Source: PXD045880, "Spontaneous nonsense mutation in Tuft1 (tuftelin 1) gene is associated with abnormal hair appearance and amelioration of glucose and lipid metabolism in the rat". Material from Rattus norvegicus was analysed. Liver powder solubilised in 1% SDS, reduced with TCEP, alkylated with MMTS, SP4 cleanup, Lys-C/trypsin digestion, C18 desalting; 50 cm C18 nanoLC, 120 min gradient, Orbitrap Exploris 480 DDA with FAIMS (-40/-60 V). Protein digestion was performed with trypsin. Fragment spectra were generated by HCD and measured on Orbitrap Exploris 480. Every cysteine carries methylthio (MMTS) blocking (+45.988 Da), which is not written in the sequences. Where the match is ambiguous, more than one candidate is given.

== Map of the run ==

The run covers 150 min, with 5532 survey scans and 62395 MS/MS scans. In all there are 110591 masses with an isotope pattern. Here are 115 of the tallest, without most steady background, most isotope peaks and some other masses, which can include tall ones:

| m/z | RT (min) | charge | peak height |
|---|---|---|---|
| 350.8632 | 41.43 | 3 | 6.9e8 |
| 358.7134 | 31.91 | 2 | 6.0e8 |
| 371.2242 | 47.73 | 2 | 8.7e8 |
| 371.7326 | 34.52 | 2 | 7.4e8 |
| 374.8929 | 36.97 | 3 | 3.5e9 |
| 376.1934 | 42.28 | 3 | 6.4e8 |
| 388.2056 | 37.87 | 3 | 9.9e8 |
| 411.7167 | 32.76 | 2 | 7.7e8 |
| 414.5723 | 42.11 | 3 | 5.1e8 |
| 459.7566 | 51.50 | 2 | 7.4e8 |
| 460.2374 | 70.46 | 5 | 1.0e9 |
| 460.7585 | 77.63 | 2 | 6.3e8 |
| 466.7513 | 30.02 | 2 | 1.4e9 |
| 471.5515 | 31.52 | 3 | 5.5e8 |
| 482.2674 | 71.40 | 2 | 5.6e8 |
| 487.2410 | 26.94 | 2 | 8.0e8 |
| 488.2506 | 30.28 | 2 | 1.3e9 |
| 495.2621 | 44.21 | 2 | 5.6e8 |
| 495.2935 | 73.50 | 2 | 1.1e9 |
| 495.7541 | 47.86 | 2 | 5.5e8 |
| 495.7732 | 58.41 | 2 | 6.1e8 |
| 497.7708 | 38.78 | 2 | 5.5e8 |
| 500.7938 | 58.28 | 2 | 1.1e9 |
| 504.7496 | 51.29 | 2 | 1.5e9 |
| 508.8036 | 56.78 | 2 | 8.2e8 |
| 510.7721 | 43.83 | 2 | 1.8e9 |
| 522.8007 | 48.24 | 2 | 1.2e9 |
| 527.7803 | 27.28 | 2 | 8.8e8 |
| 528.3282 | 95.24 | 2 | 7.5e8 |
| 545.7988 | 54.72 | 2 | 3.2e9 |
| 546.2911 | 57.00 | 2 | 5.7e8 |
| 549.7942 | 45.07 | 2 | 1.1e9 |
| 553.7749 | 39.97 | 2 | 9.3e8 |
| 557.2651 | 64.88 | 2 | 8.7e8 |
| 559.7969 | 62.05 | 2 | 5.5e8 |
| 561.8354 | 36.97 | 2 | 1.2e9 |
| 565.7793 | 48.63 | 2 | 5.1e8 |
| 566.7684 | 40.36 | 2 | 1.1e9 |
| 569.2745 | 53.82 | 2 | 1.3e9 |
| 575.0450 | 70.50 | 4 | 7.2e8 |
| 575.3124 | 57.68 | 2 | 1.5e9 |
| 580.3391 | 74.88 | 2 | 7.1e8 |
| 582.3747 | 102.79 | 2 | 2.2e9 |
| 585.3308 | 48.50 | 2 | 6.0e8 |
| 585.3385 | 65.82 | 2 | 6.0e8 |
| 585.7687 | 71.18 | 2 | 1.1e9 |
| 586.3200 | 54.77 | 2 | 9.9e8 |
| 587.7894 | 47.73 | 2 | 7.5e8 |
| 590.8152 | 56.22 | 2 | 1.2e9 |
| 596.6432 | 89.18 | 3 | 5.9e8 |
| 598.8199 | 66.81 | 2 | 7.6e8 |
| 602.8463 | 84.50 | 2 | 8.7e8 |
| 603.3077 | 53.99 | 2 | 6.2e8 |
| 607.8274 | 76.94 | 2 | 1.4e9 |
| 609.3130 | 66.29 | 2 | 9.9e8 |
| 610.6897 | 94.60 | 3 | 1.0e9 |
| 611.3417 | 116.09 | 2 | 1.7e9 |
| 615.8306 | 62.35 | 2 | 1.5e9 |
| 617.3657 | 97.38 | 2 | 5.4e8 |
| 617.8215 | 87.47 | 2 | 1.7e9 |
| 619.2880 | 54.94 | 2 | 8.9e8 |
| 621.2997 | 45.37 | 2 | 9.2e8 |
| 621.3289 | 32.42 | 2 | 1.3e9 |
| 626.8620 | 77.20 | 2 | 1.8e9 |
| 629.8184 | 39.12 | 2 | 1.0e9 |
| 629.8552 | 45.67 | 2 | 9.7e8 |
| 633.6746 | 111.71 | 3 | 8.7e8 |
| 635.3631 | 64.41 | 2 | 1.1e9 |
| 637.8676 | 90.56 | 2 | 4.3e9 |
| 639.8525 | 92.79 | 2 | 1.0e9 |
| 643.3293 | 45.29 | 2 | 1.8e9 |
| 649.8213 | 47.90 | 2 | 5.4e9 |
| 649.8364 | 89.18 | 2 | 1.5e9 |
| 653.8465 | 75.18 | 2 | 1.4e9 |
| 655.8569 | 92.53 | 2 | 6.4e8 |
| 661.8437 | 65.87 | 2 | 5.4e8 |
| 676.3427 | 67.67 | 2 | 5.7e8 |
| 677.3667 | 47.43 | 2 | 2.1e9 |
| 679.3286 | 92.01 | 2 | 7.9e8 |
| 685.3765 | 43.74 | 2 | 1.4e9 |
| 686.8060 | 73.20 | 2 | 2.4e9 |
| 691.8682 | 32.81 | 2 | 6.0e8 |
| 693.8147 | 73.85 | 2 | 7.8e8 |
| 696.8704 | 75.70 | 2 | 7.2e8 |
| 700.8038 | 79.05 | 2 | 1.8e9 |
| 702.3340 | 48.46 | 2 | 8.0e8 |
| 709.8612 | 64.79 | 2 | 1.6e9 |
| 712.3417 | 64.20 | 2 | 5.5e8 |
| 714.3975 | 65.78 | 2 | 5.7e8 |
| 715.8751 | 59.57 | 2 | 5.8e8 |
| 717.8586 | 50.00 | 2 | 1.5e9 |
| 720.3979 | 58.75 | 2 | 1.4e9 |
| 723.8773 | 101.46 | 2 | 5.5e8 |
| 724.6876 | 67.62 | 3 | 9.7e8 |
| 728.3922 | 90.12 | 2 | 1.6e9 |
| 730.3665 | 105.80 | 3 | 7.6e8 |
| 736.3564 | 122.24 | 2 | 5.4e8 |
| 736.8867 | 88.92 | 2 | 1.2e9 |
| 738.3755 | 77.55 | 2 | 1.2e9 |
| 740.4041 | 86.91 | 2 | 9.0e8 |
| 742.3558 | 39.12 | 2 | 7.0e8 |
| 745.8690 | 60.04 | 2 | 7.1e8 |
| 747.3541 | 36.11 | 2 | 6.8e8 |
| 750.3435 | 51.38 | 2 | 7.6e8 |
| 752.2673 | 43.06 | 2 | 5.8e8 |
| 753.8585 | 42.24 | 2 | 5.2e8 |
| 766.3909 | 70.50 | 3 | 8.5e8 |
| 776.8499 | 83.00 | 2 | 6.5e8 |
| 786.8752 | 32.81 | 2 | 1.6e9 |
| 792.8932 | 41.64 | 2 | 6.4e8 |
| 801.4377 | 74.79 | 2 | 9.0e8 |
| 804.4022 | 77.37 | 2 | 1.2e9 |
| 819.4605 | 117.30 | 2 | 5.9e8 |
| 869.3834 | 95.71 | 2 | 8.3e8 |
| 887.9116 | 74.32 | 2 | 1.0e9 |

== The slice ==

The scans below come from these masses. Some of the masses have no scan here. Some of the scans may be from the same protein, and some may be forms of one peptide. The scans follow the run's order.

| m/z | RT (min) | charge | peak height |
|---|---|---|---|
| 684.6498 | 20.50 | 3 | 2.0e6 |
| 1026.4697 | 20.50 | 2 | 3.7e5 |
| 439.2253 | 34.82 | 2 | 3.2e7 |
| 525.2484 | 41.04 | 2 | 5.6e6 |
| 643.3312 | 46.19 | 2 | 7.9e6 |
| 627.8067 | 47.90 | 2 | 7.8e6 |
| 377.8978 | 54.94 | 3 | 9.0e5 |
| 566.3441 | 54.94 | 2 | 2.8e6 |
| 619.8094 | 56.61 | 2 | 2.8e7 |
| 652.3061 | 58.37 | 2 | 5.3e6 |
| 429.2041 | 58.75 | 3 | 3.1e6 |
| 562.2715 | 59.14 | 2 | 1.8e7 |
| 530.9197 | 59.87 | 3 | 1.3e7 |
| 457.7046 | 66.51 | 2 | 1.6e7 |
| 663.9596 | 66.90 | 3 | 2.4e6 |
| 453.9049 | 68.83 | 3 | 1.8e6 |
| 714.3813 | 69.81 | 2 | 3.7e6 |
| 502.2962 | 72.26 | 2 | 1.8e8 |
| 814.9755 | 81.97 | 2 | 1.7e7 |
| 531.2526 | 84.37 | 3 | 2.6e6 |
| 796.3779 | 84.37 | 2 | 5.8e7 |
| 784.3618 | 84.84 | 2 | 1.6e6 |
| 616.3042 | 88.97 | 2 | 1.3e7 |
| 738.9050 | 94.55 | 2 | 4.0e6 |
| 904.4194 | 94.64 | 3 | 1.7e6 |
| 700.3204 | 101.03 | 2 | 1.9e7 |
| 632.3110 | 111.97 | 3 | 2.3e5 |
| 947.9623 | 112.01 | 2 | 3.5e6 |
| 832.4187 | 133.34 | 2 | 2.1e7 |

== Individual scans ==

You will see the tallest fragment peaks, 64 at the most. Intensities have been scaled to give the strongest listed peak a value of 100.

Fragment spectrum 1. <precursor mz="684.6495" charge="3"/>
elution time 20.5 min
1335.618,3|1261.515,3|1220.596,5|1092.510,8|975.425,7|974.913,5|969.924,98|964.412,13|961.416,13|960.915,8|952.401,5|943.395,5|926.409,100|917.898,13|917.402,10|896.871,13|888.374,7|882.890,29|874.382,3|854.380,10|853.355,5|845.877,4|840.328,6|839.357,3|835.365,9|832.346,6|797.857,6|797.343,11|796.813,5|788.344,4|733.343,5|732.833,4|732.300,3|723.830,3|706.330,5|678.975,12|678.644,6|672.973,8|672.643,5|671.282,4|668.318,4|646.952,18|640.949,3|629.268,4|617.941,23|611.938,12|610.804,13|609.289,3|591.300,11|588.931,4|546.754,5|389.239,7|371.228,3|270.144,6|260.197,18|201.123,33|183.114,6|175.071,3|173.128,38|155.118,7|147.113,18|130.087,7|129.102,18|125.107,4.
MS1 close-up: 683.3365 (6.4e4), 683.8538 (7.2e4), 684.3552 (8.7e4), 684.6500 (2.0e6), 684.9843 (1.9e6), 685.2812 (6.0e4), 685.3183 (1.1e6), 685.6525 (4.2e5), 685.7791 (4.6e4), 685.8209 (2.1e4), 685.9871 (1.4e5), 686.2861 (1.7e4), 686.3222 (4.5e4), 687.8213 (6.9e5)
Marked peaks: y1 (147.113), y2 (260.197), y3 (389.239), y5 (591.300), y6 (706.330), y7 (835.365), y8 (964.412), y9 (1092.510), y9 2+ (546.754), y10 (1220.596), y10 2+ (610.804), y11 (1335.618), y11 2+ (668.318), y12 2+ (732.833), y14 2+ (854.380), y15 2+ (882.890), y15 3+ (588.931), y16 2+ (926.409), y16 3+ (617.941), y17 2+ (969.924), y17 3+ (646.952), b2 (201.123), b11 2+ (609.289), b16 2+ (896.871), y1-H2O (129.102), y1-NH3 (130.087), y3-H2O (371.228), y12-H2O 2+ (723.830), y14-NH3 2+ (845.877), y15-NH3 2+ (874.382), y16-H2O 2+ (917.402), y16-NH3 2+ (917.898), y17-H2O 2+ (960.915), y17-NH3 2+ (961.416), b2-H2O (183.114), b3-H2O (270.144), b9-NH3 (943.395), a2 (173.128), parent-H2O 3+ (678.644), parent-NH3 3+ (678.975), int. SS (175.071)
Match: LSSGNEEDKKEEDSDEIK (very high)
Protein: Cysteine and histidine-rich domain-containing protein 1 (Chordc1, D4A4T9)

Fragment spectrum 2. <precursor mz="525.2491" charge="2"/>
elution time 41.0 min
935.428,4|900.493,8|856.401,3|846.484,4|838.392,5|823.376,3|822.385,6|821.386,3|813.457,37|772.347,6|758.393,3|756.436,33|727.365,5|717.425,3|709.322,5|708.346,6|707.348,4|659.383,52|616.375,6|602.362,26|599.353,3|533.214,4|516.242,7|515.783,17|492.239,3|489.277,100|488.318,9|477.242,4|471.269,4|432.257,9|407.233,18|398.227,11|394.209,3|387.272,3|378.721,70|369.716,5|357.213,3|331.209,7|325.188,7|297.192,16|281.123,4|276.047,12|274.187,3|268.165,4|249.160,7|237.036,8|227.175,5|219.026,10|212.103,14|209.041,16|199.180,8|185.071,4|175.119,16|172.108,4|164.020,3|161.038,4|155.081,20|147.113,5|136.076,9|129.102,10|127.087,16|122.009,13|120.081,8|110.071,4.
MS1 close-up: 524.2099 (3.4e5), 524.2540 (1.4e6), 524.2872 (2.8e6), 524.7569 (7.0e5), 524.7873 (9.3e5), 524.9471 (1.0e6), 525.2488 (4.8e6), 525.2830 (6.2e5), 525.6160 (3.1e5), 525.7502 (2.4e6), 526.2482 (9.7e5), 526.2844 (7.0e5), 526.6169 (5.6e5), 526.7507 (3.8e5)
Marked peaks: y1 (175.119), y2 (274.187), y3 (331.209), y4 (432.257), y5 (489.277), y6 (602.362), y7 (659.383), y8 (756.436), y8 2+ (378.721), y9 (813.457), y9 2+ (407.233), y10 (900.493), b2 (237.036), y5-H2O (471.269), y8-H2O 2+ (369.716), y9-H2O 2+ (398.227), b2-H2O (219.026), b3-H2O (276.047), a1 (122.009), a2 (209.041), parent-H2O 2+ (516.242), int. GP-CO (127.087), int. GP (155.081), int. GPG (212.103), int. PGL (268.165), int. GPGL (325.188)
Match: CSGPGLGTGVR (very high)
Protein: Filamin-C (Flnc, D3ZHA0)

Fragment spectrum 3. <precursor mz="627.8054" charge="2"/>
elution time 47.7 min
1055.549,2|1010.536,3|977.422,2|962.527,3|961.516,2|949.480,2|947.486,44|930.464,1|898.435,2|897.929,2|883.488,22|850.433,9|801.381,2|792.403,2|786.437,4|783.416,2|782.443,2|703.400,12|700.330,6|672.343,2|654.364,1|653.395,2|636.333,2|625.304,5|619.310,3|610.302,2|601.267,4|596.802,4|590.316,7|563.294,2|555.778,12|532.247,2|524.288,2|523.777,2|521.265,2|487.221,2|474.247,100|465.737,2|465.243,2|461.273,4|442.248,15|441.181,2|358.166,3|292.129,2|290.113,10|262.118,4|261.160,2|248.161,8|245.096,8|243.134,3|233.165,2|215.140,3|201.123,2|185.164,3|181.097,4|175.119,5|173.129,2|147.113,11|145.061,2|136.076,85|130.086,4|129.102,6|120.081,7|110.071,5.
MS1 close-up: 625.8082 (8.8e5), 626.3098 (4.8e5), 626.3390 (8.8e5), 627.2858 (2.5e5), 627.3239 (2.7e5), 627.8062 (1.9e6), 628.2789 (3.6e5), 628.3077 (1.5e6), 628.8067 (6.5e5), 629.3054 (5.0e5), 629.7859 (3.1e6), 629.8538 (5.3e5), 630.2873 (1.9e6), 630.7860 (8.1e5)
Marked peaks: y1 (147.113), y2 (248.161), y4 (461.273), y5 (590.316), y6 (703.400), y7 (850.433), y8 (947.486), y8 2+ (474.247), y9 2+ (555.778), b2 (145.061), y1-H2O (129.102), y1-NH3 (130.086), y7-CH4SO (786.437), y8-CH4SO (883.488), y8-NH3 (930.464), y8-CH4SO 2+ (442.248), y8-H2O 2+ (465.243), y8-NH3 2+ (465.737), y9-CH4SO 2+ (523.777), b3-H2O (290.113), int. VT-CO (173.129), int. VT (201.123), int. IE-CO (215.140), int. IE (243.134), int. PM[Oxidation] (245.096), int. PM[Oxidation]IE (487.221), int. PM[Oxidation]IEN (601.267), int. PM[Oxidation]IENV (700.330), imm(Y) (136.076)
Match: GSYPM[Oxidation]IENVTK (very high)
Protein: a variant or close relative of Cytochrome P450 2C7 (Cyp2c7, P05179)

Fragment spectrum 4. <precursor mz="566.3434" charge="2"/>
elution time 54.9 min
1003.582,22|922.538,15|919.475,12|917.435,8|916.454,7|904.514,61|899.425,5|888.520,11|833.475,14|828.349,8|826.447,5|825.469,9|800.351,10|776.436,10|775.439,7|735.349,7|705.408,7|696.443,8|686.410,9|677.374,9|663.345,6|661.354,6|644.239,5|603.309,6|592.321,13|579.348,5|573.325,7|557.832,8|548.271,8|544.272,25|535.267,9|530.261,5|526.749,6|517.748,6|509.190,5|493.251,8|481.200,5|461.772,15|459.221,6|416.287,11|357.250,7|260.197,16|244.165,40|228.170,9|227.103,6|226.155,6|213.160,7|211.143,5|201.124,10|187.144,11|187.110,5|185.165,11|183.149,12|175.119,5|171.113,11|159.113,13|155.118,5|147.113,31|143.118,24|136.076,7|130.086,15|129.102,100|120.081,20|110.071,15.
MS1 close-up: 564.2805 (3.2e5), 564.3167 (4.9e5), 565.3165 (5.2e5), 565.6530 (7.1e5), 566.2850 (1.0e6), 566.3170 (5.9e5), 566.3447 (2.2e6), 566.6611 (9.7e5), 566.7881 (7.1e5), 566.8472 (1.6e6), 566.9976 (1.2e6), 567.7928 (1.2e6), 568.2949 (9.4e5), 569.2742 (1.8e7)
Marked peaks: y1 (147.113), y2 (244.165), y3 (357.250), y5 (573.325), y6 (686.410), y7 (833.475), y8 (904.514), y9 (1003.582), b2 (228.170), b7 (775.439), b8 (888.520), y1-H2O (129.102), y1-NH3 (130.086), y2-H2O (226.155), b2-NH3 (211.143), parent-NH3 2+ (557.832), imm(F) (120.081)
Match: KVAFISELPK (very high)
Protein: Acyl-coenzyme A synthetase ACSM5, mitochondrial (Acsm5, Q6AYT9)
Probable second peptide in the scan: GHQAVVLAPEVTVHIK, charge 3, m/z 566.66; its peaks: y2 (260.197), b5 (493.251), b6 (592.321), y6 (696.443), b7 (705.408), b8 (776.436), y8 (922.538)

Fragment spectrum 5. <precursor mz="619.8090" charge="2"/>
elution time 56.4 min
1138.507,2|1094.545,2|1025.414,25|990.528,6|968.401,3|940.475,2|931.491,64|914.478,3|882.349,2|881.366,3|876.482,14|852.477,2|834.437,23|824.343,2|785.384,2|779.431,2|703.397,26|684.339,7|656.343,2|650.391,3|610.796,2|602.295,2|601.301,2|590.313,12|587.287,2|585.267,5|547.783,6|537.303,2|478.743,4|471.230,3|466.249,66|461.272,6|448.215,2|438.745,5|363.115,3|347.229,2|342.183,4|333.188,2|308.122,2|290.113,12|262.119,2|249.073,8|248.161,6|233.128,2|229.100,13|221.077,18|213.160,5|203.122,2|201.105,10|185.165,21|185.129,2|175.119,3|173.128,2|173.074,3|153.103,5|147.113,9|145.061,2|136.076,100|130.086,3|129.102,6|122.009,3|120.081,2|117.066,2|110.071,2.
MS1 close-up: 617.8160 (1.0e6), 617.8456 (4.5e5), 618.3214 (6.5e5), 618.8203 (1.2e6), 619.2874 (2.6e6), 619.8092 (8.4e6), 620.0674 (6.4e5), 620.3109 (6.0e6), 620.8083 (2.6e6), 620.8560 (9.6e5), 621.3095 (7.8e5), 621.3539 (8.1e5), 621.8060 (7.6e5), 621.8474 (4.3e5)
Relative to scan 3, the neutral mass is about 15.99 Da lighter. Shared peaks include that scan's b2, y1, y2, y4, y5 and y6. Shifted by that mass, divided by the ion's charge: scan 3's y7 to 834.437, y8 to 931.491, y8 2+ to 466.249, y9 2+ to 547.783.
Marked peaks: y1 (147.113), y2 (248.161), y3 (347.229), y4 (461.272), y5 (590.313), y6 (703.397), y7 (834.437), y8 (931.491), y8 2+ (466.249), y9 (1094.545), y9 2+ (547.783), b2 (145.061), b3 (308.122), y1-H2O (129.102), y1-NH3 (130.086), b3-H2O (290.113), a2 (117.066), parent-H2O 2+ (610.796), int. PM-CO (201.105), int. PM (229.100), int. PMI (342.183), int. PMIE (471.230), int. PMIEN (585.267), int. PMIENV (684.339), imm(Y) (136.076)
Match: GSYPMIENVTK (very high)
Protein: a variant or close relative of Cytochrome P450 2C7 (Cyp2c7, P05179)

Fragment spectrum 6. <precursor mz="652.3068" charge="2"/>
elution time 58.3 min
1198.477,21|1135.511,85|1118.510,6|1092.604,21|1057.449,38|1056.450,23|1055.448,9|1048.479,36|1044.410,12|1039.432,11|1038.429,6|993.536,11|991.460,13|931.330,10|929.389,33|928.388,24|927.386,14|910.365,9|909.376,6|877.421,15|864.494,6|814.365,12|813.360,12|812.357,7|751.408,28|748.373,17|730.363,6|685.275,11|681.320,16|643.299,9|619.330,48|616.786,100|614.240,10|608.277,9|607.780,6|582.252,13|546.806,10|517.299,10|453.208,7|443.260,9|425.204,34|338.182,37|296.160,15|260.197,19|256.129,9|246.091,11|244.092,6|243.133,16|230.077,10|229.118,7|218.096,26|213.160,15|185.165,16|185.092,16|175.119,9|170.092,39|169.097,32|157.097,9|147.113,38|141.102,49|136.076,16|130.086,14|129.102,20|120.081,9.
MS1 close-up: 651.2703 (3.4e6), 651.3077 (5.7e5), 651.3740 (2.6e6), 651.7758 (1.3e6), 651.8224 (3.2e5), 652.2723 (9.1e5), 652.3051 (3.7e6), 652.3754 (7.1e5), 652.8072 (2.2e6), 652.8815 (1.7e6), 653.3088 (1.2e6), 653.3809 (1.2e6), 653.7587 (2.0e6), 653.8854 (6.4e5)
Marked peaks: y1 (147.113), y2 (260.197), y5 (619.330), y6 (748.373), y7 (877.421), y8 (991.460), y9 (1048.479), y10 (1135.511), y11 2+ (616.786), b2 (169.097), b3 (256.129), b7 (685.275), b9 (931.330), b10 (1044.410), y1-H2O (129.102), y1-NH3 (130.086), y6-H2O (730.363), y11-H2O 2+ (607.780), y11-NH3 2+ (608.277), a2 (141.102), parent-H2O 2+ (643.299), int. PS-CO (157.097), int. PS (185.092), int. NE (244.092), int. PSGNEE (614.240)
Match: APSGNEEPCLLK (very high)
Protein: Filamin-C (Flnc, D3ZHA0)
Probable second peptide in the scan: NMQDMVEDYR, charge 2, m/z 650.77; its peaks: y1 (175.119), b2 (246.091), y2 (338.182), y3 (453.208), y4 (582.252), y5 (681.320), y6 (812.357), y7 (927.386), y8 (1055.448)

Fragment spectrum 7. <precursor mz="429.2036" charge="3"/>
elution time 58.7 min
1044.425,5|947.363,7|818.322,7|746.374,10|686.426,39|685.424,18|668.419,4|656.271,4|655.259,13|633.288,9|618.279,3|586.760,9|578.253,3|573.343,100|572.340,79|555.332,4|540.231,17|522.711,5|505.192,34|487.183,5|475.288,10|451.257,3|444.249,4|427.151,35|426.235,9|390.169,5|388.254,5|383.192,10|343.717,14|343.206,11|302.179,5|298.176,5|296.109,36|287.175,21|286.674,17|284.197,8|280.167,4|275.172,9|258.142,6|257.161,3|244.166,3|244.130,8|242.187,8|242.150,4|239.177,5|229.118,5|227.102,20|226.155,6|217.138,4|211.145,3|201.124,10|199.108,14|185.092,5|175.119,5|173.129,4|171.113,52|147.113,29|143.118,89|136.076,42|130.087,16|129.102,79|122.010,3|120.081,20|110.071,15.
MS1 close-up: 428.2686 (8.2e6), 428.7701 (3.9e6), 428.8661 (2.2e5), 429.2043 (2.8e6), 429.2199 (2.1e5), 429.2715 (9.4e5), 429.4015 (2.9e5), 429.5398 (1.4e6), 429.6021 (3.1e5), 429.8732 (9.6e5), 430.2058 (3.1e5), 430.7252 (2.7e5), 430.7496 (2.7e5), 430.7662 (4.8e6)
Marked peaks: y1 (147.113), y2 (296.109), y3 (427.151), y4 (540.231), y5 (655.259), y6 (818.322), y7 (947.363), y8 (1044.425), y8 2+ (522.711), y9 2+ (586.760), b2 (242.187), b6 (746.374), y1-H2O (129.102), y1-NH3 (130.087), y9-NH3 2+ (578.253), b4-NH3 (451.257), int. PEYD (505.192), int. PEYDI (618.279), imm(Y) (136.076)
Match: LKPEYDIMCK (very high)
Protein: Obg-like ATPase 1 (Ola1, A0JPJ7)

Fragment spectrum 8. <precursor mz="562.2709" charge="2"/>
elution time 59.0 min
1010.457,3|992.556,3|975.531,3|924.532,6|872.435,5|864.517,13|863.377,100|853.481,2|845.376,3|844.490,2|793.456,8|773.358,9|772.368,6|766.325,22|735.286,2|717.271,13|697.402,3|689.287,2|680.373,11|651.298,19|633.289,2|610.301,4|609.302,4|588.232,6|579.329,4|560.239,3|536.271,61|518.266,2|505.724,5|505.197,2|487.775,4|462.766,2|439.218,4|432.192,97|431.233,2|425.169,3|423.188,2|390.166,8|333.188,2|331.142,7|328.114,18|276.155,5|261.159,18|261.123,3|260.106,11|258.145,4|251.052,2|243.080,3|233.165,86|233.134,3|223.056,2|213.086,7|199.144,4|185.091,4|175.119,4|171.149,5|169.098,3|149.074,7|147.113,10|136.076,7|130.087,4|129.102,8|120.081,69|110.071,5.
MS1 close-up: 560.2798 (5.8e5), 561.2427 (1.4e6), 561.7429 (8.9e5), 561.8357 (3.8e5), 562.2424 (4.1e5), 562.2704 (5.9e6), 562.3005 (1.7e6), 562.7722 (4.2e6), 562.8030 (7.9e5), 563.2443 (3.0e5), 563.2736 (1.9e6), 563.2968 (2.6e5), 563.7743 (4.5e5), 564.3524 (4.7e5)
Marked peaks: y1 (147.113), y2 (276.155), y3 (439.218), y4 (536.271), y5 (651.298), y6 (766.325), y7 (863.377), y7 2+ (432.192), y8 2+ (505.724), b2 (261.159), y1-H2O (129.102), y1-NH3 (130.087), y2-H2O (258.145), y5-H2O (633.289), y7-H2O 2+ (423.188), a2 (233.165), int. PD-CO (185.091), int. PD (213.086), int. PY (261.123), int. PDD (328.114), int. PYE (390.166), int. PDDP (425.169), int. PDDPY (588.232), int. PDDPYE (717.271), imm(F) (120.081), imm(Y) (136.076)
Match: LFPDDPYEK (very high)
Protein: Glutathione S-transferase omega-1 (Gsto1, Q9Z339)
Probable second peptide in the scan: MQALTYLQR, charge 2, m/z 562.30; its peaks: y1 (175.119), b2 (260.106), b3 (331.142), y5 (680.373), y6 (793.456), y8 (992.556)

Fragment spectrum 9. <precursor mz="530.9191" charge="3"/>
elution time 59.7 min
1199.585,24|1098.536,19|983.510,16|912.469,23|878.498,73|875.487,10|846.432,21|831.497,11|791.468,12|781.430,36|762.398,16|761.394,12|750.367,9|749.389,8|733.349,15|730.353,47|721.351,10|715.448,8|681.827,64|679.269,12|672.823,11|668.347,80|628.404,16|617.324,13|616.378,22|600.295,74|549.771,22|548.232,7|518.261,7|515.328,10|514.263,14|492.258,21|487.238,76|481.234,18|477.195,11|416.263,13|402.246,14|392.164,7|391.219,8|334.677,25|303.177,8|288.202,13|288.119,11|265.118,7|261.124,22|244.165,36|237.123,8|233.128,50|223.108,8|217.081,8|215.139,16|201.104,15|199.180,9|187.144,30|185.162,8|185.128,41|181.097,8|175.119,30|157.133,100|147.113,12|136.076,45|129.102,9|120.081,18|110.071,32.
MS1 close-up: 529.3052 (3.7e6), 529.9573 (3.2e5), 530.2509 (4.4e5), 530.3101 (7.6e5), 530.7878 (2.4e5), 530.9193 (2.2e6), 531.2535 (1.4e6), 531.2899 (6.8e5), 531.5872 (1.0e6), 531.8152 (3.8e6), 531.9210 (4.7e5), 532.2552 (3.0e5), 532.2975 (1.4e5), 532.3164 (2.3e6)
Marked peaks: y1 (175.119), y2 (303.177), y3 (402.246), y5 (668.347), y5 2+ (334.677), y6 (781.430), y6 2+ (391.219), y7 (912.469), y8 (983.510), y8 2+ (492.258), y9 (1098.536), y9 2+ (549.771), y10 (1199.585), y10 2+ (600.295), y11 2+ (681.827), y12 2+ (730.353), y12 3+ (487.238), b3 (392.164), b6 (679.269), y4-NH3 (514.263), y11-H2O 2+ (672.823), y12-H2O 2+ (721.351), a2 (201.104), int. TD (217.081), int. PY-CO (233.128), int. YT-CO (237.123), int. PY (261.124), int. YT (265.118), int. TDA (288.119), int. PYTD (477.195), int. PYTDA (548.232), imm(H) (110.071), imm(Y) (136.076)
Match: MPYTDAMIHEVQR (very high)
Protein: Cytochrome P450 2C7 (Cyp2c7, P05179)

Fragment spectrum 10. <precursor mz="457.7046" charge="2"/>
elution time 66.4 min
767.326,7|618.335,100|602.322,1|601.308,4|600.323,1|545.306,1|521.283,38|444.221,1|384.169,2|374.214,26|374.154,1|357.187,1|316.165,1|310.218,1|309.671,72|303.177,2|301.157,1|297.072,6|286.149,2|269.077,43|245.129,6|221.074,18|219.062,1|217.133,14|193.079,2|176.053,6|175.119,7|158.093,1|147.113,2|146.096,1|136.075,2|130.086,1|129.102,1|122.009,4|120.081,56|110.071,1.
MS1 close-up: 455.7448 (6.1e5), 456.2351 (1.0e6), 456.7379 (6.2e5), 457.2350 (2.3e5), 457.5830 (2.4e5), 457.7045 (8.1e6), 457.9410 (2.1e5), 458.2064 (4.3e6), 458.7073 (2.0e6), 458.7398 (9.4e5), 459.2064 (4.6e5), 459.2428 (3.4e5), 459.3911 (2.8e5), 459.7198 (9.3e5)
Marked peaks: y1 (175.119), y2 (303.177), y3 (374.214), y4 (521.283), y5 (618.335), y5 2+ (309.671), y6 (767.326), y6 2+ (384.169), b2 (297.072), y1-NH3 (158.093), y2-NH3 (286.149), y3-NH3 (357.187), y5-NH3 (601.308), y5-NH3 2+ (301.157), a2 (269.077), int. PF-CO (217.133), int. PF (245.129), int. PFA (316.165), int. PFAQ (444.221), imm(F) (120.081)
Match: FCPFAQR (very high)
Protein: Glutathione S-transferase omega-1 (Gsto1, Q9Z339)

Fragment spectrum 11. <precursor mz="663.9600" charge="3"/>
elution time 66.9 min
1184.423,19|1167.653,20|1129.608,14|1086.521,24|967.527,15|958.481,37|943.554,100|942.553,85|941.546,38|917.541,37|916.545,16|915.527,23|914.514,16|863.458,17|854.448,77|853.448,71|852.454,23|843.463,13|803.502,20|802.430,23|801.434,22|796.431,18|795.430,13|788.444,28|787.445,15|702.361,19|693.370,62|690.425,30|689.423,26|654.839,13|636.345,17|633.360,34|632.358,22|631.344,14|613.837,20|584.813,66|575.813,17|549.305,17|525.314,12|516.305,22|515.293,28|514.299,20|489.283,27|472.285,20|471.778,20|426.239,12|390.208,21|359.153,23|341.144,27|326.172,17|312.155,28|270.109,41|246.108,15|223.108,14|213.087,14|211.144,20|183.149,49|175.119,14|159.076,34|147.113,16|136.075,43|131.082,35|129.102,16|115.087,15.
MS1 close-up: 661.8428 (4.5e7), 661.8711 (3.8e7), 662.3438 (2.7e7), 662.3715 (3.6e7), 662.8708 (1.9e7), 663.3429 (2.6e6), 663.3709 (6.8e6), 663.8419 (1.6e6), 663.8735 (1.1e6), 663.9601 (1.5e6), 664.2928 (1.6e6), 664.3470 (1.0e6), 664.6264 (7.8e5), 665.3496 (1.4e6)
Marked peaks: y1 (175.119), y4 (390.208), y5 (489.283), y6 (636.345), y7 (693.370), y9 (863.458), b10 (1184.423), y8-H2O (788.444), b3-CH4SO (312.155), imm(Y) (136.075)
Match: M[Oxidation]VEHSQCSYGLGFVASGR (high)
Protein: Acyl-coenzyme A synthetase ACSM5, mitochondrial (Acsm5, Q6AYT9)

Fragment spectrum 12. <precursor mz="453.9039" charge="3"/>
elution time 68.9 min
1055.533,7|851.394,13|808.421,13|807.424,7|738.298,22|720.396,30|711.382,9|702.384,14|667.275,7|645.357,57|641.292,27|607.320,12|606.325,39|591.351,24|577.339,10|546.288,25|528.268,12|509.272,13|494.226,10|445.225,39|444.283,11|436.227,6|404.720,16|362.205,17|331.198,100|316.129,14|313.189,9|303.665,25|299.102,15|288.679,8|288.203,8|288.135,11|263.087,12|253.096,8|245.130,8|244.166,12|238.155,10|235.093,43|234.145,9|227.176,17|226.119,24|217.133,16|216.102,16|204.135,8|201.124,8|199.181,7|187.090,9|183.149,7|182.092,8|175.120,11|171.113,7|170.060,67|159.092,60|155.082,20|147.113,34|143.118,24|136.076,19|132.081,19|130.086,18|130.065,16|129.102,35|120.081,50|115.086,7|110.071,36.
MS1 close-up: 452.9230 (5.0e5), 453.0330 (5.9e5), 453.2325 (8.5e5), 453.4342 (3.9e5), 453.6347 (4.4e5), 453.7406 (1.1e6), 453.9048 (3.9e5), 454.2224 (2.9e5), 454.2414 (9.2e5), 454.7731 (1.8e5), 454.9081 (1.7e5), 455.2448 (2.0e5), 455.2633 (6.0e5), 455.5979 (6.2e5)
Marked peaks: y1 (147.113), y2 (204.135), y4 (362.205), y5 (509.272), y6 (606.325), y6 2+ (303.665), b4 (494.226), b5 (641.292), y1-H2O (129.102), y1-NH3 (130.086), y7-NH3 (702.384), imm(F) (120.081), imm(Y) (136.076)
Match: KSDYFLPFSAGK (low); else KSDYFIPFSAGK (low)
Leucine and isoleucine cannot be told apart here.
Protein: Cytochrome P450 2C7 (Cyp2c7, P05179) (or a close relative)
Probable second peptide in the scan: WEFIPSK, charge 2, m/z 453.74; its peaks: y2 (234.145), b2 (316.129), y3 (331.198), y4 (444.283), y5 (591.351), y6 (720.396)

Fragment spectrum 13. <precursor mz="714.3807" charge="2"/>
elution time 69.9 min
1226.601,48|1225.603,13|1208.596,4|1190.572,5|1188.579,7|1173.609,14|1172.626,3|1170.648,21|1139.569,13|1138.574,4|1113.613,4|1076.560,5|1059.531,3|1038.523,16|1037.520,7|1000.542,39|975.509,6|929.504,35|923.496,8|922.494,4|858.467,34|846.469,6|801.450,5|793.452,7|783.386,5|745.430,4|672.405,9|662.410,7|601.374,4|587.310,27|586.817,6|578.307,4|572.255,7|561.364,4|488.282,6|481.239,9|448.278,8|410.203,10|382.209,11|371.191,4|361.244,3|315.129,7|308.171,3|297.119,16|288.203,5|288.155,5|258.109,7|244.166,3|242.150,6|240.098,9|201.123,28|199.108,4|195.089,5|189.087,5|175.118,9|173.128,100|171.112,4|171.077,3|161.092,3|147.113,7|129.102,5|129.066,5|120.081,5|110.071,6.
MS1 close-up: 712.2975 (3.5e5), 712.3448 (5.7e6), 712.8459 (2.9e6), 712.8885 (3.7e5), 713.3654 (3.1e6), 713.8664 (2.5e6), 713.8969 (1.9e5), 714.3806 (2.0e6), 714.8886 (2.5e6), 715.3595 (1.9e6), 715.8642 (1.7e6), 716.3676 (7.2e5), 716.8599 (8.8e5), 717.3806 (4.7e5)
Marked peaks: y1 (175.118), y2 (288.203), y4 (488.282), y6 (672.405), y7 (801.450), y8 (858.467), y9 (929.504), y10 (1000.542), y12 (1170.648), b2 (258.109), b3 (315.129), b2-H2O (240.098), b3-H2O (297.119), b4-H2O (410.203), b5-H2O (481.239), int. GLA (242.150), int. GEAI (371.191)
Match: EQGLAAGEAIAEIR (very high)
Protein: Dual specificity protein phosphatase 23 (Dusp23, D3ZRL3)
Probable second peptide in the scan: SISTDEMTLSTLK, charge 2, m/z 713.37; its peaks: y1 (147.113), b2 (201.123), b3 (288.155), y3 (361.244), y4 (448.278), y5 (561.364), y6 (662.410), y7 (793.452), y8 (922.494), y9 (1037.520), y11 (1225.603)

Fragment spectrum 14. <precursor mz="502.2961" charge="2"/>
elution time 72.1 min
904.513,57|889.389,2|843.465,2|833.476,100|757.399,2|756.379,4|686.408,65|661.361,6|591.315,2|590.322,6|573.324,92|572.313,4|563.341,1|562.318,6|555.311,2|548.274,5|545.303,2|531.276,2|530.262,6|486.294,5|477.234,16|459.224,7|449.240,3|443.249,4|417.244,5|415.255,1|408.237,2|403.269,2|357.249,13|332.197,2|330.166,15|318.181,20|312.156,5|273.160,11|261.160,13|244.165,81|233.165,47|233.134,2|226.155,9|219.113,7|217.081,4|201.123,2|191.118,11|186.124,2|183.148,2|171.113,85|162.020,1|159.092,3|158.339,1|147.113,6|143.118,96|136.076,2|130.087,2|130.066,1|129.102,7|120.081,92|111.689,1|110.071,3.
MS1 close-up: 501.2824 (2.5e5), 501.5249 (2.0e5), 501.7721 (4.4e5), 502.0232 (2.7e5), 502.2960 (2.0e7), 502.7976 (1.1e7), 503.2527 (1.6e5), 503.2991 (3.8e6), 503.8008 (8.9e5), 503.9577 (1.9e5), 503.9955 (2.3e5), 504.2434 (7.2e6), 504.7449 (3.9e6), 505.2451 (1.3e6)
Against scan 4, the neutral mass is about 128.09 Da lighter. The peaks in common include that scan's y1, y2, y3, y5, y6, y7 and y8.
Marked peaks: y1 (147.113), y2 (244.165), y3 (357.249), y4 (486.294), y5 (573.324), y6 (686.408), y7 (833.476), y7 2+ (417.244), y8 (904.513), b2 (171.113), b3 (318.181), y1-H2O (129.102), y1-NH3 (130.087), y2-H2O (226.155), y5-H2O (555.311), y7-H2O 2+ (408.237), a2 (143.118), int. AF-CO (191.118), int. IS (201.123), int. SE (217.081), int. AF (219.113), int. FI-CO (233.165), int. FI (261.160), int. ISE-H2O (312.156), int. ISE (330.166), int. AFI (332.197), int. ISEL (443.249), int. FISE (477.234), imm(F) (120.081)
Match: VAFISELPK (very high)
Protein: Acyl-coenzyme A synthetase ACSM5, mitochondrial (Acsm5, Q6AYT9)

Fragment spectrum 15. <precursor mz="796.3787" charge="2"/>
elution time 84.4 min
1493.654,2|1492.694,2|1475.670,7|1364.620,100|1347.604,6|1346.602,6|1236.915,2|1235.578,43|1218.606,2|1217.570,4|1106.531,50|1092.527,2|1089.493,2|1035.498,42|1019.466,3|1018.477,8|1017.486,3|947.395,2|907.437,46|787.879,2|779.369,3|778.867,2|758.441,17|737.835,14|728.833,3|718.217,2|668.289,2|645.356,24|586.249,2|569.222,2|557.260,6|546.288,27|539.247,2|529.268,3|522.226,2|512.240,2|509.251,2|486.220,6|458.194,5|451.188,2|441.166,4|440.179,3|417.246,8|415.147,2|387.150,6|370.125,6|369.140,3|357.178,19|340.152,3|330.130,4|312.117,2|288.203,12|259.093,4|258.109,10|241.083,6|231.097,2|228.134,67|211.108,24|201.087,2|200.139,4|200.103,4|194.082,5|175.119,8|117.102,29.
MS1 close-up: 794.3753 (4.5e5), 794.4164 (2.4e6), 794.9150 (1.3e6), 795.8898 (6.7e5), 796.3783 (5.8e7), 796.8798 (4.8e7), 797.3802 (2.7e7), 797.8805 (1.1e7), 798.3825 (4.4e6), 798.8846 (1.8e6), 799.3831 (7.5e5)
Marked peaks: y1 (175.119), y2 (288.203), y3 (417.246), y4 (546.288), y5 (645.356), y6 (758.441), y7 (907.437), y8 (1035.498), y9 (1106.531), y10 (1235.578), y11 (1364.620), b2 (228.134), b3 (357.178), b4 (486.220), b5 (557.260), b8 (947.395), y8-H2O (1017.486), y8-NH3 (1018.477), y8-H2O 2+ (509.251), y10-H2O (1217.570), y11-H2O (1346.602), y11-NH3 (1347.604), y12-H2O 2+ (737.835), b2-NH3 (211.108), b3-NH3 (340.152), b5-H2O (539.247), b6-NH3 (668.289), a2 (200.139), int. AQ (200.103), int. EA (201.087), int. EE-CO (231.097), int. EE-H2O (241.083), int. QE (258.109), int. EE (259.093), int. EEA-H2O (312.117), int. EEA (330.130), int. QEE-H2O (369.140), int. QEE (387.150)
Match: VQEEAQCLVEELR (very high)
Protein: Cytochrome P450 2C7 (Cyp2c7, P05179)

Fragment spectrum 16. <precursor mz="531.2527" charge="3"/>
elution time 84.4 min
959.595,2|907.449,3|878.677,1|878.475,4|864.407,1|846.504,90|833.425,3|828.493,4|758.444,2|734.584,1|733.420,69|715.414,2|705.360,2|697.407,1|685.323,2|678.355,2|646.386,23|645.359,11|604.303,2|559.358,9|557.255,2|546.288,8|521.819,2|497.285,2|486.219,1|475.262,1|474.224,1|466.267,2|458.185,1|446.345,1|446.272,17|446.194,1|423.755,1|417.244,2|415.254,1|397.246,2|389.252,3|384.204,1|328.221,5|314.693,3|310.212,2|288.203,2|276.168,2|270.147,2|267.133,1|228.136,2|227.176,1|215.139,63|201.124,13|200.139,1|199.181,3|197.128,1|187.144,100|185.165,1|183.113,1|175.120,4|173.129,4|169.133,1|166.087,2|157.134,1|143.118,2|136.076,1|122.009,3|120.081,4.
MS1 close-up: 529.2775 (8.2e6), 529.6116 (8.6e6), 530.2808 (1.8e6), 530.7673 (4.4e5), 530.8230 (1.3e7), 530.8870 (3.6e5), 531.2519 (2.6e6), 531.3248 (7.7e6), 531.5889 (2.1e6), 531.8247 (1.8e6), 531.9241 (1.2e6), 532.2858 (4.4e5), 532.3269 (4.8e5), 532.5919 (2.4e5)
Same neutral mass as scan 15, in a different charge state and at about the same time. Recurring here: that scan's b5, y1, y2, y3, y4, y5, y6 and y7.
Marked peaks: y1 (175.120), y2 (288.203), y3 (417.244), y4 (546.288), y5 (645.359), y6 (758.444), y7 (907.449), b2 (228.136), b4 (486.219), b5 (557.255), b6 (685.323), a2 (200.139)
Match: VQEEAQCLVEELR (high)
Protein: Cytochrome P450 2C7 (Cyp2c7, P05179)
Probable second peptide in the scan: TLLSSLGITR, charge 2, m/z 530.82; its peaks: b2 (215.139), y2 (276.168), b3 (328.221), y3 (389.252), b4 (415.254), y4 (446.272), y5 (559.358), y7 (733.420), y8 (846.504), y9 (959.595)

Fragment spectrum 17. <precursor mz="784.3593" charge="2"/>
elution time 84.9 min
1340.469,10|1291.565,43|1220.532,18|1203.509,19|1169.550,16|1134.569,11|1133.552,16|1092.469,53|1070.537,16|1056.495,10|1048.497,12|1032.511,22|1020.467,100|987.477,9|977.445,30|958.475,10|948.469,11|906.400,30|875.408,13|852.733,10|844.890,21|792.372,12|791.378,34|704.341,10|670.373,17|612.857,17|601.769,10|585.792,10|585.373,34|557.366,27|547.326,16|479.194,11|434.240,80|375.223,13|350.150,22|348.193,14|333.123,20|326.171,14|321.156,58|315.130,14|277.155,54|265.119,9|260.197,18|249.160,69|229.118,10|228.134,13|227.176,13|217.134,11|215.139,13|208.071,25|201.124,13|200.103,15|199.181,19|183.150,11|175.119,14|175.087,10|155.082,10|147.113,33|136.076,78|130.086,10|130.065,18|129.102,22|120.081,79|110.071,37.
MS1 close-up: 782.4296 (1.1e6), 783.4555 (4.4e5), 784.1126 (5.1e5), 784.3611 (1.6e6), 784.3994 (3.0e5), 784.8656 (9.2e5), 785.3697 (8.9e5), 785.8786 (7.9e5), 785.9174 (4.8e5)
Marked peaks: y1 (147.113), y2 (260.197), y3 (375.223), y7 (791.378), y8 (906.400), y9 (977.445), y10 (1092.469), y11 (1220.532), y12 (1291.565), b2 (277.155), b3 (348.193), y1-H2O (129.102), y1-NH3 (130.086), y11-NH3 (1203.509), y11-H2O 2+ (601.769), a2 (249.160), int. AQD (315.130), int. PID (326.171), imm(Y) (136.076)
Match: LYAQDADGCPIDIK (very high)
Protein: Filamin-C (Flnc, D3ZHA0)

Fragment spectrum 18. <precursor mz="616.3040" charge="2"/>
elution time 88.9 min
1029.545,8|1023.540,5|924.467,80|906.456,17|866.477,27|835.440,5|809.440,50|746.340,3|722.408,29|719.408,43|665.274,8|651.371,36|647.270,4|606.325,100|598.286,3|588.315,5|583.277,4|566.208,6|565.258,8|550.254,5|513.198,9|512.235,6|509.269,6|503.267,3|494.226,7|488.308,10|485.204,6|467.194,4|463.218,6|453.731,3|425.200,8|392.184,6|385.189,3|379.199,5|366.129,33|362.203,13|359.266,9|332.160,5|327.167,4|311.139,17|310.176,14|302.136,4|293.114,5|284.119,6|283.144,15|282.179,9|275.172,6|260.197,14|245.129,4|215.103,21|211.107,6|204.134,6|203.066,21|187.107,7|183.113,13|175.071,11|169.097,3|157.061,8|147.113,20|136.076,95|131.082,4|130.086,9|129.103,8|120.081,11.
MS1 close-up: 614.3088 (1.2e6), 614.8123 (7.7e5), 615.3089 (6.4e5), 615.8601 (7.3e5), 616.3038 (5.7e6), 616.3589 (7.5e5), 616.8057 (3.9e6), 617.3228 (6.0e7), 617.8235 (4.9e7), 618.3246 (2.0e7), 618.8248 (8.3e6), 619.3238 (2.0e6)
Marked peaks: y1 (147.113), y2 (204.134), y3 (275.172), y4 (362.203), y5 (509.269), y6 (606.325), y7 (719.408), y8 (866.477), y9 (1029.545), b2 (203.066), b3 (366.129), b4 (513.198), y1-H2O (129.103), y1-NH3 (130.086), y2-NH3 (187.107), y6-H2O (588.315), a2 (175.071), a4 (485.204), int. PF (245.129), int. YF-CO (283.144), int. YF (311.139), int. PFS (332.160), imm(F) (120.081), imm(Y) (136.076)
Match: SDYFLPFSAGK (low); else SDYFIPFSAGK (low)
Leucine and isoleucine cannot be told apart here.
Protein: Cytochrome P450 2C7 (Cyp2c7, P05179) (or a close relative)

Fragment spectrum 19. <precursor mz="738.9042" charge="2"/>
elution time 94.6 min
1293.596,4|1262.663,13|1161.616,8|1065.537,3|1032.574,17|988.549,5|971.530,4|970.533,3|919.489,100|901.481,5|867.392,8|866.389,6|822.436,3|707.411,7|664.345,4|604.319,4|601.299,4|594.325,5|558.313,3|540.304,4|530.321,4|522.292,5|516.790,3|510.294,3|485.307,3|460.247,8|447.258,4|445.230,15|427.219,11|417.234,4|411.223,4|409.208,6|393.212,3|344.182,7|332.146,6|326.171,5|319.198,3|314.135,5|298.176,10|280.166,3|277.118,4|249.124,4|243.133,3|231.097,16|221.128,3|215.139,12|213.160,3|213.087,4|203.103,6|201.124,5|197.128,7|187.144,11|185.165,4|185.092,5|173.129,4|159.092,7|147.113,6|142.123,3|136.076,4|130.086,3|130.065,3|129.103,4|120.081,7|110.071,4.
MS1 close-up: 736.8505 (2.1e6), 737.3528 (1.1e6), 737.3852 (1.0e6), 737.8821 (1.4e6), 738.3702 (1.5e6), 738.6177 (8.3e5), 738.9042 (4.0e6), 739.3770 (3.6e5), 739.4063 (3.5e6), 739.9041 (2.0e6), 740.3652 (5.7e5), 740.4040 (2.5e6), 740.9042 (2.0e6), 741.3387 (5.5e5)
Marked peaks: y1 (147.113), y3 (319.198), y4 (447.258), y5 (594.325), y6 (707.411), y7 (822.436), y8 (919.489), y8 2+ (460.247), y9 (1032.574), y9 2+ (516.790), y10 (1161.616), y11 (1262.663), b2 (215.139), b4 (445.230), b5 (558.313), y1-H2O (129.103), y1-NH3 (130.086), y2-NH3 (201.124), y8-H2O (901.481), b2-H2O (197.128), b3-H2O (298.176), b4-H2O (427.219), b5-H2O (540.304), a2 (187.144), a4 (417.234), a5 (530.321), int. PD-CO (185.092), int. TT (203.103), int. PD (213.087), int. TE (231.097), int. EL (243.133), int. TTE-H2O (314.135), int. LPD (326.171), int. TTE (332.146), int. TEL (344.182), int. PDLFQ (601.299), imm(F) (120.081)
Match: LTTELPDLFQTAK (very high)
Protein: Tight junction protein 2 (Tjp2, A0ABK0LFN1)

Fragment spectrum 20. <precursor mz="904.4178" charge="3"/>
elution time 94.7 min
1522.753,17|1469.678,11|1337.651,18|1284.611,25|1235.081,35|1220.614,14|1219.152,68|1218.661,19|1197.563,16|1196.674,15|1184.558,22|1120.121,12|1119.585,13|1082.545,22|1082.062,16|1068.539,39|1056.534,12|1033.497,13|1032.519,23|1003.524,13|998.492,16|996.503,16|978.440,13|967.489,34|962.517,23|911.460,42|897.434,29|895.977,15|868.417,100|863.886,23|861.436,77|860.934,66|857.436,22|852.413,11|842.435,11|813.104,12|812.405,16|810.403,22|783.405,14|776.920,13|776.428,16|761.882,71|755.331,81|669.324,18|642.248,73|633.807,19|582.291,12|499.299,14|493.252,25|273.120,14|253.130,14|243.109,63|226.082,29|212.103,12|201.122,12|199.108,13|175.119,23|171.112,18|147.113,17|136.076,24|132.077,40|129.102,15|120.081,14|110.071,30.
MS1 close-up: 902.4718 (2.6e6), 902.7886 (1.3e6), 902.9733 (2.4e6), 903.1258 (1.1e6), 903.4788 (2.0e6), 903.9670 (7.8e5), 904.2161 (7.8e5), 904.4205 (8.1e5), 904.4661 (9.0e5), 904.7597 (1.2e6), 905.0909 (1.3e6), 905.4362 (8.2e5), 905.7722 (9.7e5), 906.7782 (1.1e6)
Marked peaks: y1 (175.119), y4 (493.252), y5 (642.248), y6 (755.331), y7 (868.417), y8 (967.489), y9 (1068.539), y10 (1197.563), y11 (1284.611), y13 (1469.678), y17 2+ (978.440), y21 2+ (1184.558), y22 2+ (1235.081), b2 (243.109), y11-H2O 2+ (633.807), b2-NH3 (226.082), b16-H2O 2+ (863.886), int. GL (171.112), int. TV (201.122), int. GQS (273.120), imm(H) (110.071), imm(F) (120.081), imm(Y) (136.076)
Match: NQTGLEIHEGYGQSETVLICGNFR (high)
Protein: Acyl-coenzyme A synthetase ACSM5, mitochondrial (Acsm5, Q6AYT9)

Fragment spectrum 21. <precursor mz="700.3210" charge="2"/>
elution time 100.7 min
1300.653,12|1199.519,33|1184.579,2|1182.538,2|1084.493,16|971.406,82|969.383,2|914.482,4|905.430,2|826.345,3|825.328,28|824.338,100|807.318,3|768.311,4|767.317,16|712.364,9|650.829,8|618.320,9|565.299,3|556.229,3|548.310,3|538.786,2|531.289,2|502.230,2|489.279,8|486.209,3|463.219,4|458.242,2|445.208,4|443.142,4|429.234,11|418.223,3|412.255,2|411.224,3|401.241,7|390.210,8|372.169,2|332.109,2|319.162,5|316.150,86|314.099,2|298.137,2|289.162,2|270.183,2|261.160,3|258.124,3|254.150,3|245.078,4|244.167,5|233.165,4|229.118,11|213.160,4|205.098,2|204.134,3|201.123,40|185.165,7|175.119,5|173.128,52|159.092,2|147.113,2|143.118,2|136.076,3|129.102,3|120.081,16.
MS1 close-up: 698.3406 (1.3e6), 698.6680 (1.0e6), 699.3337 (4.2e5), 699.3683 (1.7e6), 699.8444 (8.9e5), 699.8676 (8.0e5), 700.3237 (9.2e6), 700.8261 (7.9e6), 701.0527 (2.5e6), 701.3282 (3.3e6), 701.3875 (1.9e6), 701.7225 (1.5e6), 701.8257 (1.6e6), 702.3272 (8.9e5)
Marked peaks: y1 (175.119), y2 (289.162), y3 (390.210), y4 (489.279), y5 (618.320), y6 (767.317), y7 (824.338), y8 (971.406), y8 2+ (486.209), y9 (1084.493), y10 (1199.519), b2 (201.123), b3 (316.150), b4 (429.234), y7-NH3 (807.318), b3-H2O (298.137), b4-H2O (411.224), a2 (173.128), a4 (401.241), int. FG (205.098), int. LD (229.118), int. LF-CO (233.165), int. LF (261.160), imm(F) (120.081)
Match: SLDLFGCEVTNR (very high)
Protein: Acidic leucine-rich nuclear phosphoprotein 32 family member B (Anp32b, Q9EST6)

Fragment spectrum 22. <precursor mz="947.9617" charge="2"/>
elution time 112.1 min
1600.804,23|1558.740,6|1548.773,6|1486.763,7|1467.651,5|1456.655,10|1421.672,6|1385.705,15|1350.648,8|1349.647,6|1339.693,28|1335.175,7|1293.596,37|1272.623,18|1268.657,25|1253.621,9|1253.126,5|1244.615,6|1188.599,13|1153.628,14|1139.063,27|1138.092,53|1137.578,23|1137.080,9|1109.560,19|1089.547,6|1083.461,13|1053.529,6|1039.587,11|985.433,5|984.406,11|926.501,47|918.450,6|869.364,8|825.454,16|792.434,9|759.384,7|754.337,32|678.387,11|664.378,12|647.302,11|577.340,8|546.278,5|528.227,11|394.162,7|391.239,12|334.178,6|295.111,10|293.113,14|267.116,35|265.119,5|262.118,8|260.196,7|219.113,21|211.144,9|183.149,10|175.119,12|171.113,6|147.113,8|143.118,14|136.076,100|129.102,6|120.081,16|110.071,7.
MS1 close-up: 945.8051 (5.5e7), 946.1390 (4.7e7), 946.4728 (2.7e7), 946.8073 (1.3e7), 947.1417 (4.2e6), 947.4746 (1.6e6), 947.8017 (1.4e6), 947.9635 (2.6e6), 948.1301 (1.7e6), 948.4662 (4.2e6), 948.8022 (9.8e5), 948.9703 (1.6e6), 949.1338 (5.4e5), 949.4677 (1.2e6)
Marked peaks: y1 (147.113), y2 (260.196), y3 (391.239), y5 (577.340), y6 (678.387), y7 (825.454), y8 (926.501), y9 (1039.587), y10 (1153.628), y11 (1268.657), y12 (1339.693), y13 (1486.763), y15 (1600.804), b2 (295.111), y1-H2O (129.102), a2 (267.116), int. FA (219.113), int. GGF (262.118), imm(F) (120.081), imm(Y) (136.076)
Match: YMGGFADNITFTSVMLK (very high)
Protein: NADH dehydrogenase [ubiquinone] 1 beta subcomplex subunit 3 (Ndufb3, A0A8I5Y9A4)

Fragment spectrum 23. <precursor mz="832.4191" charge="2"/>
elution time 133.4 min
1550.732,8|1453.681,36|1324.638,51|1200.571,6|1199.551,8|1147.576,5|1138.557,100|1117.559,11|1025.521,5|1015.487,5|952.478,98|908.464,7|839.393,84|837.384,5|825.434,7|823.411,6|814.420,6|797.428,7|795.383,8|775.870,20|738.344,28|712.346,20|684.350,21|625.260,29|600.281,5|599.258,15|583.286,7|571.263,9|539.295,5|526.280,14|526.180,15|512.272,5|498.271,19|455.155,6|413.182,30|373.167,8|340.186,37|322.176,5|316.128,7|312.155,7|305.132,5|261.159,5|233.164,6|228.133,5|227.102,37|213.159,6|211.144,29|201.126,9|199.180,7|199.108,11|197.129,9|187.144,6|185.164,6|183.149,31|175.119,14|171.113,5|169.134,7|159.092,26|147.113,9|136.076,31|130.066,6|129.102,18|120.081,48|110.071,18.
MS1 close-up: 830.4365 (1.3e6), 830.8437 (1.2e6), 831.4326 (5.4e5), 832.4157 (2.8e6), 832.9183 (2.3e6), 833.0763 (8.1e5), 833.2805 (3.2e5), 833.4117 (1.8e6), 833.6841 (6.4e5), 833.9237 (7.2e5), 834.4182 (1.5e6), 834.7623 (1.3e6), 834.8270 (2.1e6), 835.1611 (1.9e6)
Marked peaks: y1 (175.119), y3 (455.155), y5 (625.260), y6 (738.344), y7 (839.393), y8 (952.478), y9 (1138.557), y10 (1324.638), y11 (1453.681), y12 (1550.732), y12 2+ (775.870), b2 (211.144), b3 (340.186), b5 (712.346), b6 (825.434), b3-H2O (322.176), b7-H2O (908.464), a2 (183.149), a5 (684.350), parent-H2O 2+ (823.411), int. VA (171.113), int. IV-CO (185.164), int. PE-CO (199.108), int. IV (213.159), int. PE (227.102), int. EW (316.128), int. WW (373.167), int. PEW (413.182), int. PEWW (599.258), imm(W) (159.092)
Match: LPEWWLTIVACMR (very high)
Protein: Acyl-coenzyme A synthetase ACSM5, mitochondrial (Acsm5, Q6AYT9)

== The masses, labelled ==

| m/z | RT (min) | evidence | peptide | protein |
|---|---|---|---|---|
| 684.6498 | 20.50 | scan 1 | LSSGNEEDKKEEDSDEIK | Chordc1 |
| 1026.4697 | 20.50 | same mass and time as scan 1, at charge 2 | LSSGNEEDKKEEDSDEIK | Chordc1 |
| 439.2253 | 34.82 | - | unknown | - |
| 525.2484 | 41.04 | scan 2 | CSGPGLGTGVR | Flnc |
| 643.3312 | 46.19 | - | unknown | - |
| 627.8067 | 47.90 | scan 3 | GSYPM[Oxidation]IENVTK | a variant or close relative of Cyp2c7 |
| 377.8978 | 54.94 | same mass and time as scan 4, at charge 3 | KVAFISELPK | Acsm5 |
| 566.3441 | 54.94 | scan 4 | KVAFISELPK | Acsm5 |
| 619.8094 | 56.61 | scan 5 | GSYPMIENVTK | a variant or close relative of Cyp2c7 |
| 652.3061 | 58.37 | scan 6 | APSGNEEPCLLK | Flnc |
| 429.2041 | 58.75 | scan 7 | LKPEYDIMCK | Ola1 |
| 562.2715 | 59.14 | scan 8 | LFPDDPYEK | Gsto1 |
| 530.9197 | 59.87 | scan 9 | MPYTDAMIHEVQR | Cyp2c7 |
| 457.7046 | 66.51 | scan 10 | FCPFAQR | Gsto1 |
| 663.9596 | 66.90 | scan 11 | M[Oxidation]VEHSQCSYGLGFVASGR | Acsm5 |
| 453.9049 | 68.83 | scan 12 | KSDYFLPFSAGK (I or L uncertain) | Cyp2c7 (or a close relative) |
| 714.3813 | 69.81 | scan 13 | EQGLAAGEAIAEIR | Dusp23 |
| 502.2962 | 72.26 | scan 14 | VAFISELPK | Acsm5 |
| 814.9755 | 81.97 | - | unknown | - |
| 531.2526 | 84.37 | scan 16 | VQEEAQCLVEELR | Cyp2c7 |
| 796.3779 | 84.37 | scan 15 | VQEEAQCLVEELR | Cyp2c7 |
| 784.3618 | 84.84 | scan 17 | LYAQDADGCPIDIK | Flnc |
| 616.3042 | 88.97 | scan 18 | SDYFLPFSAGK (I or L uncertain) | Cyp2c7 (or a close relative) |
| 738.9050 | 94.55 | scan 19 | LTTELPDLFQTAK | Tjp2 |
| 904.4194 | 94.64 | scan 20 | NQTGLEIHEGYGQSETVLICGNFR | Acsm5 |
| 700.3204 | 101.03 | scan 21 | SLDLFGCEVTNR | Anp32b |
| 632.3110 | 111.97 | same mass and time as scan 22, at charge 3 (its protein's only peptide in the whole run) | YMGGFADNITFTSVMLK | Ndufb3 (rests on one peptide) |
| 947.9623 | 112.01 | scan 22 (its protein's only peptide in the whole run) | YMGGFADNITFTSVMLK | Ndufb3 (rests on one peptide) |
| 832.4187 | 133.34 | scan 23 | LPEWWLTIVACMR | Acsm5 |

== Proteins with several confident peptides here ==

- Scans 2, 6 and 17: 3 peptides of Filamin-C (Flnc, D3ZHA0). These scans cover residues 705-718, 1449-1459 and 1984-1995 of its 2726 residues.
- Scans 3, 5, 9, 12, 15, 16 and 18: 5 peptides of Cytochrome P450 2C7 (Cyp2c7, P05179) or of its close relatives.
- Scans 4, 11, 14, 20 and 23: 5 peptides of Acyl-coenzyme A synthetase ACSM5, mitochondrial (Acsm5, Q6AYT9). These scans cover residues 124-136, 238-255, 359-382 and 551-560 of its 578 residues.
- Scans 8 and 10: 2 peptides of Glutathione S-transferase omega-1 (Gsto1, Q9Z339). These scans cover residues 31-37 and 102-110 of its 241 residues.